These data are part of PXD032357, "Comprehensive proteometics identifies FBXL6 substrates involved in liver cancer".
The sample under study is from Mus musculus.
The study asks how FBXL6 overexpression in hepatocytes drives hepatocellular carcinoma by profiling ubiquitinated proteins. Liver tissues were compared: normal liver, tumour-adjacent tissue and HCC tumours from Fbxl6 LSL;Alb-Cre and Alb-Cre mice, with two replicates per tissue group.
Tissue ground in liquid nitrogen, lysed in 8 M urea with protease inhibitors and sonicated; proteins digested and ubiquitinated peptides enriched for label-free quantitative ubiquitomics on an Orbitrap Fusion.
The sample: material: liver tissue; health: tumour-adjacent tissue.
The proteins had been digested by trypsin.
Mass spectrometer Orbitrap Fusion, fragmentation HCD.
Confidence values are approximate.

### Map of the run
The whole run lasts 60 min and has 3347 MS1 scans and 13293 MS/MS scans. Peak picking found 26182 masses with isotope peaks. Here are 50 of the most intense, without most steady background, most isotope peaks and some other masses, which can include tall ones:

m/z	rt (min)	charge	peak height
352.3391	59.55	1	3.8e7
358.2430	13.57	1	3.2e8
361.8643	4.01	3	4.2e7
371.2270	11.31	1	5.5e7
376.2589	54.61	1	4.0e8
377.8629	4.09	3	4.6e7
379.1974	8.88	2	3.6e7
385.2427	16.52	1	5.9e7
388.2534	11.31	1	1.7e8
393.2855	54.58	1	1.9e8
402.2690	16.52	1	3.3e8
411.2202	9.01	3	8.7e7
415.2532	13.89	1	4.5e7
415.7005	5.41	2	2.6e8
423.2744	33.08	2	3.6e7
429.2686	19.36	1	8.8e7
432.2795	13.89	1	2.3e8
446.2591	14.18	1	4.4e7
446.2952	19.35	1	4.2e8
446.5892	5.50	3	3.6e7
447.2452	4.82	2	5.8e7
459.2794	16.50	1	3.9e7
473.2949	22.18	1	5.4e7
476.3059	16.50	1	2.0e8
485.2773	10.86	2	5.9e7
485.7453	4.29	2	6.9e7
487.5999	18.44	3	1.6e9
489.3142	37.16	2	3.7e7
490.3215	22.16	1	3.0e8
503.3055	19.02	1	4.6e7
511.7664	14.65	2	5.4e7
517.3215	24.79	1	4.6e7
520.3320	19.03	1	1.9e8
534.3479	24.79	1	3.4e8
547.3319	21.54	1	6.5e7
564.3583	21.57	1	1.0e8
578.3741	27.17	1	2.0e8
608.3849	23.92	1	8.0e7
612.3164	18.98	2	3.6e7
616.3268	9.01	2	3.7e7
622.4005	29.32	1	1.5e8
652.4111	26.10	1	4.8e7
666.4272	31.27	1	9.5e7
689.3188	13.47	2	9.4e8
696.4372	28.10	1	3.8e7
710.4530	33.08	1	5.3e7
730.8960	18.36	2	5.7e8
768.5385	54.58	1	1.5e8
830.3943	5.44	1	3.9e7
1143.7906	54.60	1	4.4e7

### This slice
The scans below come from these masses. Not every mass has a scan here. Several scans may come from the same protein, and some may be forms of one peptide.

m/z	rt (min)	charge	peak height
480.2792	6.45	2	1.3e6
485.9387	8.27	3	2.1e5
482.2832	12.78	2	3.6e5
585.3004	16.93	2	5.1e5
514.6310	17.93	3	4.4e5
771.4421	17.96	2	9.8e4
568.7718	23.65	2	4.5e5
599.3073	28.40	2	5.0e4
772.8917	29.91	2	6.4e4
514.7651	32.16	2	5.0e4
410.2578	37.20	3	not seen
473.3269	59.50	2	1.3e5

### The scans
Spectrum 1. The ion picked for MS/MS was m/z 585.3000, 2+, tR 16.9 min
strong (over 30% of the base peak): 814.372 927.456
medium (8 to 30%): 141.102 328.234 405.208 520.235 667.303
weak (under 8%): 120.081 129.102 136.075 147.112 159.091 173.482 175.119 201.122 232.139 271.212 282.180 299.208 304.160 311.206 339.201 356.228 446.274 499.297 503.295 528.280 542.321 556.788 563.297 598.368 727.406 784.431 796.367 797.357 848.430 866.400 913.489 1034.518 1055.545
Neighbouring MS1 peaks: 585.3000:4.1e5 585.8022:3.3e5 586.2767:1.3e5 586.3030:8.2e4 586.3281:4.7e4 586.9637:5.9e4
Call: K[+114.0429]LFEFDTR
Probability correct: 0.70
Other contenders: none of these 0.30
Protein: WD repeat domain phosphoinositide-interacting protein 4 (Wdr45, Q91VM3), if the peptide is right
Fragment ions: 120.081 immonium F | 175.119 y1 | 328.234 a2 | 339.201 b2-NH3 | 356.228 b2 | 503.295 b3 | 667.303 y5 | 796.367 y6-H2O | 814.372 y6 | 927.456 y7

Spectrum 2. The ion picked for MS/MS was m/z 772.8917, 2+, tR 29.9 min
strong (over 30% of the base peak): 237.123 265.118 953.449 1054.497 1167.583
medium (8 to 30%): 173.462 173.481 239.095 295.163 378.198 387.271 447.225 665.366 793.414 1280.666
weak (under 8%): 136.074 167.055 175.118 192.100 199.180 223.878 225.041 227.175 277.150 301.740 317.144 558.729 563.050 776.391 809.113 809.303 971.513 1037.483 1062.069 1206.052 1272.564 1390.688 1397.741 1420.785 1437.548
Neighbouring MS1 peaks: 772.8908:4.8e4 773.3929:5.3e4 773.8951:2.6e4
Call: TYIITC[+57.0215]QYDVLR
Probability correct: 0.99
Other contenders: none found
Protein: Arylacetamide deacetylase (Aadac, Q99PG0)
Fragment ions: 136.074 immonium Y | 175.118 y1 | 199.180 int II-CO | 227.175 int II | 237.123 a2 | 265.118 b2 | 378.198 b3 | 387.271 y3 | 665.366 y5 | 776.391 y6-NH3 | 793.414 y6 | 953.449 y7 | 1054.497 y8 | 1167.583 y9 | 1280.666 y10

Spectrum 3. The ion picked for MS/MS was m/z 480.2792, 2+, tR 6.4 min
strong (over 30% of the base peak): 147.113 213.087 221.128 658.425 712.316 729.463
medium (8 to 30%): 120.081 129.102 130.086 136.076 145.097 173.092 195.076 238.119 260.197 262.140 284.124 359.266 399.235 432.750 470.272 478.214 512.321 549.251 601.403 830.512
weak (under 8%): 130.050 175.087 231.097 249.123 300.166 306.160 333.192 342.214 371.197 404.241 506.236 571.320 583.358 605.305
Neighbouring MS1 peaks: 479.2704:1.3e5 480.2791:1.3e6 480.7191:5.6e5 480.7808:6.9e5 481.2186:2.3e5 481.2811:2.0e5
Call: [+42.0106]-STAGK[+114.0429]VIK
Probability correct: 0.99
Other contenders: none found
Protein: Alcohol dehydrogenase 1 (Adh1, P00329)
Fragment ions: 129.102 y1-H2O | 130.050 b1 | 130.086 y1-NH3 | 145.097 int TA-CO | 147.113 y1 | 173.092 int TA | 213.087 b2-H2O | 231.097 b2 | 260.197 y2 | 284.124 b3-H2O | 300.166 int GK[+114.0429] | 342.214 int K[+114.0429]V | 359.266 y3 | 399.235 int GK[+114.0429]V | 470.272 int AGK[+114.0429]V | 512.321 int GK[+114.0429]VI | 601.403 y4 | 658.425 y5 | 729.463 y6 | 830.512 y7

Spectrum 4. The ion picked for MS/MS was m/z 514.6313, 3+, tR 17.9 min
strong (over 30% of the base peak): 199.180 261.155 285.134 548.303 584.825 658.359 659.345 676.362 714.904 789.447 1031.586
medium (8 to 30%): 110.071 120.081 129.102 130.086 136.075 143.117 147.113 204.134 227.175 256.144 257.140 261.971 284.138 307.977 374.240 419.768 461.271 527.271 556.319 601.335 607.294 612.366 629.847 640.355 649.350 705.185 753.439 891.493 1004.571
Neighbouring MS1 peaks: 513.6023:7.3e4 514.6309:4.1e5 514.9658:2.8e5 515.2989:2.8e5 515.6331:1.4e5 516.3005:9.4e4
Call: LIFHK[+114.0429]IQSSLGGK
Probability correct: 0.99
Other contenders: none found
Protein: Long-chain-fatty-acid--CoA ligase 1 (Acsl1, P41216)
Fragment ions: 110.071 immonium H | 120.081 immonium F | 129.102 y1-H2O | 130.086 y1-NH3 | 147.113 y1 | 199.180 a2 | 204.134 y2 | 227.175 b2 | 257.140 int FH-CO | 261.155 y3 | 285.134 int FH | 374.240 b3 | 461.271 y5 | 527.271 int FHK[+114.0429] | 548.303 y6 | 584.825 b9(2+) | 640.355 int IFHK[+114.0429] | 649.350 y11-H2O(2+) | 658.359 y11(2+) | 676.362 y7 | 714.904 y12(2+) | 753.439 b5 | 789.447 y8 | 1031.586 y9

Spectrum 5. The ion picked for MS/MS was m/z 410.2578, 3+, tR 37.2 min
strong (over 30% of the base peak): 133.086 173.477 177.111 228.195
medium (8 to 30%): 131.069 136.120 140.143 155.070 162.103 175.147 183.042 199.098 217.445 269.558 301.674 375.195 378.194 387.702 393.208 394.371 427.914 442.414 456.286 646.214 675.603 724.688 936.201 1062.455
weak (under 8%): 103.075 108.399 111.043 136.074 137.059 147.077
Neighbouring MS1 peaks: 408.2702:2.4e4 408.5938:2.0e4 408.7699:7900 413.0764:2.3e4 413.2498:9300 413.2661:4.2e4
Call: no confident match

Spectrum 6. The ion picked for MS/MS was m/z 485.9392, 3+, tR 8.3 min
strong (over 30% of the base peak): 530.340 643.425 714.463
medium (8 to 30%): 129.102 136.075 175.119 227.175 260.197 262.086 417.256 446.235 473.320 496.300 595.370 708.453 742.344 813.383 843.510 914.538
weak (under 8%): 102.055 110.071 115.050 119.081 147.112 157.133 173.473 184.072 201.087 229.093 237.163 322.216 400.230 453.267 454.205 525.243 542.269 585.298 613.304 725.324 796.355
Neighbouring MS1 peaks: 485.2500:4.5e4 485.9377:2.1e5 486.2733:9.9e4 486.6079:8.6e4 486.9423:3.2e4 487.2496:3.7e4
Call: NNK[+114.0429]AAEAILK[+114.0429]R
Probability correct: 0.75
Other contenders: none of these 0.25
Protein: Rabankyrin-5 (Ankfy1, Q810B6), if the peptide is right
Fragment ions: 102.055 immonium E | 175.119 y1 | 201.087 int AE | 227.175 int IL | 229.093 b2 | 322.216 y4(2+) | 400.230 y2-NH3 | 417.256 y2 | 454.205 b3-NH3 | 525.243 b4-NH3 | 530.340 y3 | 542.269 b4 | 613.304 b5 | 643.425 y4 | 714.463 y5 | 725.324 b6-NH3 | 742.344 b6 | 796.355 b7-NH3 | 813.383 b7 | 843.510 y6 | 914.538 y7

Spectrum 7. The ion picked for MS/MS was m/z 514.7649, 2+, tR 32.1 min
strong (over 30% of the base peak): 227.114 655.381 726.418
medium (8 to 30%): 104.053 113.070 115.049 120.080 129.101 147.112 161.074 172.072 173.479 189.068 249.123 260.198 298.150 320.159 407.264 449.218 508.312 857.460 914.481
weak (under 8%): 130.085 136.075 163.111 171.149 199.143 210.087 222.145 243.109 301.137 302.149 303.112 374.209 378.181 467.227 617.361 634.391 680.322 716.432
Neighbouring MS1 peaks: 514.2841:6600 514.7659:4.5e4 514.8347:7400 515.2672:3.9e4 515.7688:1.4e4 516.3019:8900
Call: GGGMAFTFLK
Probability correct: 0.99
Other contenders: none found
Protein: Phosphoglycerate kinase 1 (Pgk1, P09411)
Fragment ions: 104.053 immonium M | 115.049 b2 | 120.080 immonium F | 129.101 y1-H2O | 130.085 y1-NH3 | 147.112 y1 | 161.074 int GM-CO | 172.072 b3 | 189.068 int GM | 249.123 int FT | 260.198 y2 | 302.149 int AFT-H2O | 303.112 b4 | 320.159 int AFT | 407.264 y3 | 467.227 int AFTF | 508.312 y4 | 655.381 y5 | 726.418 y6 | 857.460 y7 | 914.481 y8

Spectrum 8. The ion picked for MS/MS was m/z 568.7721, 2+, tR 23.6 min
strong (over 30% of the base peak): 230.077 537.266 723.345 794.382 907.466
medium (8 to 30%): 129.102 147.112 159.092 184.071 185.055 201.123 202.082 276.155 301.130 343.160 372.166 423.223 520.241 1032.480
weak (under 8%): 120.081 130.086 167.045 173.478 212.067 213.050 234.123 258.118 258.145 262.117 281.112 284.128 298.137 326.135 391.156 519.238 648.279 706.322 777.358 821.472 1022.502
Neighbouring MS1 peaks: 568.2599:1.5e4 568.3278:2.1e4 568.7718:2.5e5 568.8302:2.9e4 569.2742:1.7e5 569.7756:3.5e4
Call: NDIAWNFEK
Probability correct: 0.99
Other contenders: none found
Protein: Glutathione peroxidase 1 (Gpx1, P11352)
Fragment ions: 120.081 immonium F | 129.102 y1-H2O | 130.086 y1-NH3 | 147.112 y1 | 159.092 immonium W | 202.082 a2 | 212.067 b2-H2O | 213.050 b2-NH3 | 230.077 b2 | 234.123 int NF-CO | 258.145 y2-H2O | 262.117 int NF | 276.155 y2 | 301.130 int WN | 326.135 b3-NH3 | 343.160 b3 | 372.166 int AWN | 423.223 y3 | 519.238 int AWNF | 520.241 y4-NH3 | 537.266 y4 | 706.322 y5-NH3 | 723.345 y5 | 777.358 y6-NH3 | 794.382 y6 | 907.466 y7 | 1022.502 y8

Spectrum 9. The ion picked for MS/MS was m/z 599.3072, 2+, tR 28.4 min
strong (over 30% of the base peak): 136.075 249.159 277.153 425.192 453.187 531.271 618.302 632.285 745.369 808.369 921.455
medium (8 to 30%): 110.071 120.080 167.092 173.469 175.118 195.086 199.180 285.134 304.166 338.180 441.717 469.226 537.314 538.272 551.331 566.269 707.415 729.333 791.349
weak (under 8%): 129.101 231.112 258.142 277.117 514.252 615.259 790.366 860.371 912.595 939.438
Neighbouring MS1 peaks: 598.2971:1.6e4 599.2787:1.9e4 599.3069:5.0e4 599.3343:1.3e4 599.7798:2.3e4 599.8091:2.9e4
Call: YIIW[+3.9949]SPVC[+57.0215]R
Probability correct: 0.90
Other contenders: none found
Protein: Glutathione peroxidase 1 (Gpx1, P11352)
Fragment ions: 136.075 immonium Y | 175.118 y1 | 249.159 a2 | 277.153 b2 | 304.166 int IW[+3.9949] | 531.271 y4 | 618.302 y5 | 790.366 y6-H2O | 791.349 y6-NH3 | 808.369 y6 | 921.455 y7

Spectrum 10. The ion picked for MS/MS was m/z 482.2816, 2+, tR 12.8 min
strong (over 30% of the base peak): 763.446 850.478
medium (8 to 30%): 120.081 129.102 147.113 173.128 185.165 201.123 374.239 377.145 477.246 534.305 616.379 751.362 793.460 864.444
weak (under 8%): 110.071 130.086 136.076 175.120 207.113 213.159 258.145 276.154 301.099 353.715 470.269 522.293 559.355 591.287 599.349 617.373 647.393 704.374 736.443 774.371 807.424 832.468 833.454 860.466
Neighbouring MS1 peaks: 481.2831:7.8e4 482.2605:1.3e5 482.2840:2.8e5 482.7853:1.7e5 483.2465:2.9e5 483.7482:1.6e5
Call: ISFK[+114.0429]NLK
Probability correct: 0.90
Other contenders: none found
Protein: Centrin-1 (Cetn1, P41209) (or a close relative)
Fragment ions: 120.081 immonium F | 129.102 y1-H2O | 130.086 y1-NH3 | 147.113 y1 | 173.128 a2 | 201.123 b2 | 374.239 y3 | 470.269 int K[+114.0429]NL | 477.246 int SFK[+114.0429] | 591.287 int SFK[+114.0429]N | 599.349 y4-NH3 | 616.379 y4 | 704.374 b5 | 763.446 y5 | 832.468 y6-H2O | 833.454 y6-NH3 | 850.478 y6

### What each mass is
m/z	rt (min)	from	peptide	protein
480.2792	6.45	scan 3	[+42.0106]-STAGK[+114.0429]VIK	Adh1
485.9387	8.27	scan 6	NNK[+114.0429]AAEAILK[+114.0429]R (uncertain)	Ankfy1, if the peptide is right
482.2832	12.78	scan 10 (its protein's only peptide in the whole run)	ISFK[+114.0429]NLK	Cetn1 (or a close relative) (rests on one peptide)
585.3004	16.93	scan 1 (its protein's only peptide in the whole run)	K[+114.0429]LFEFDTR (uncertain)	Wdr45, if the peptide is right (rests on one peptide)
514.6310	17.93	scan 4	LIFHK[+114.0429]IQSSLGGK	Acsl1
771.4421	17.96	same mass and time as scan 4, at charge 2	LIFHK[+114.0429]IQSSLGGK	Acsl1
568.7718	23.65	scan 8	NDIAWNFEK	Gpx1
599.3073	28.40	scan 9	YIIW[+3.9949]SPVC[+57.0215]R	Gpx1
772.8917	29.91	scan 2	TYIITC[+57.0215]QYDVLR	Aadac
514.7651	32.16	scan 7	GGGMAFTFLK	Pgk1
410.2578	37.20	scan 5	unknown	-
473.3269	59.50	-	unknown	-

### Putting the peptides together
- Scans 8 and 9: 2 peptides of Glutathione peroxidase 1 (Gpx1, P11352). These scans cover residues 147-164 of its 201 residues.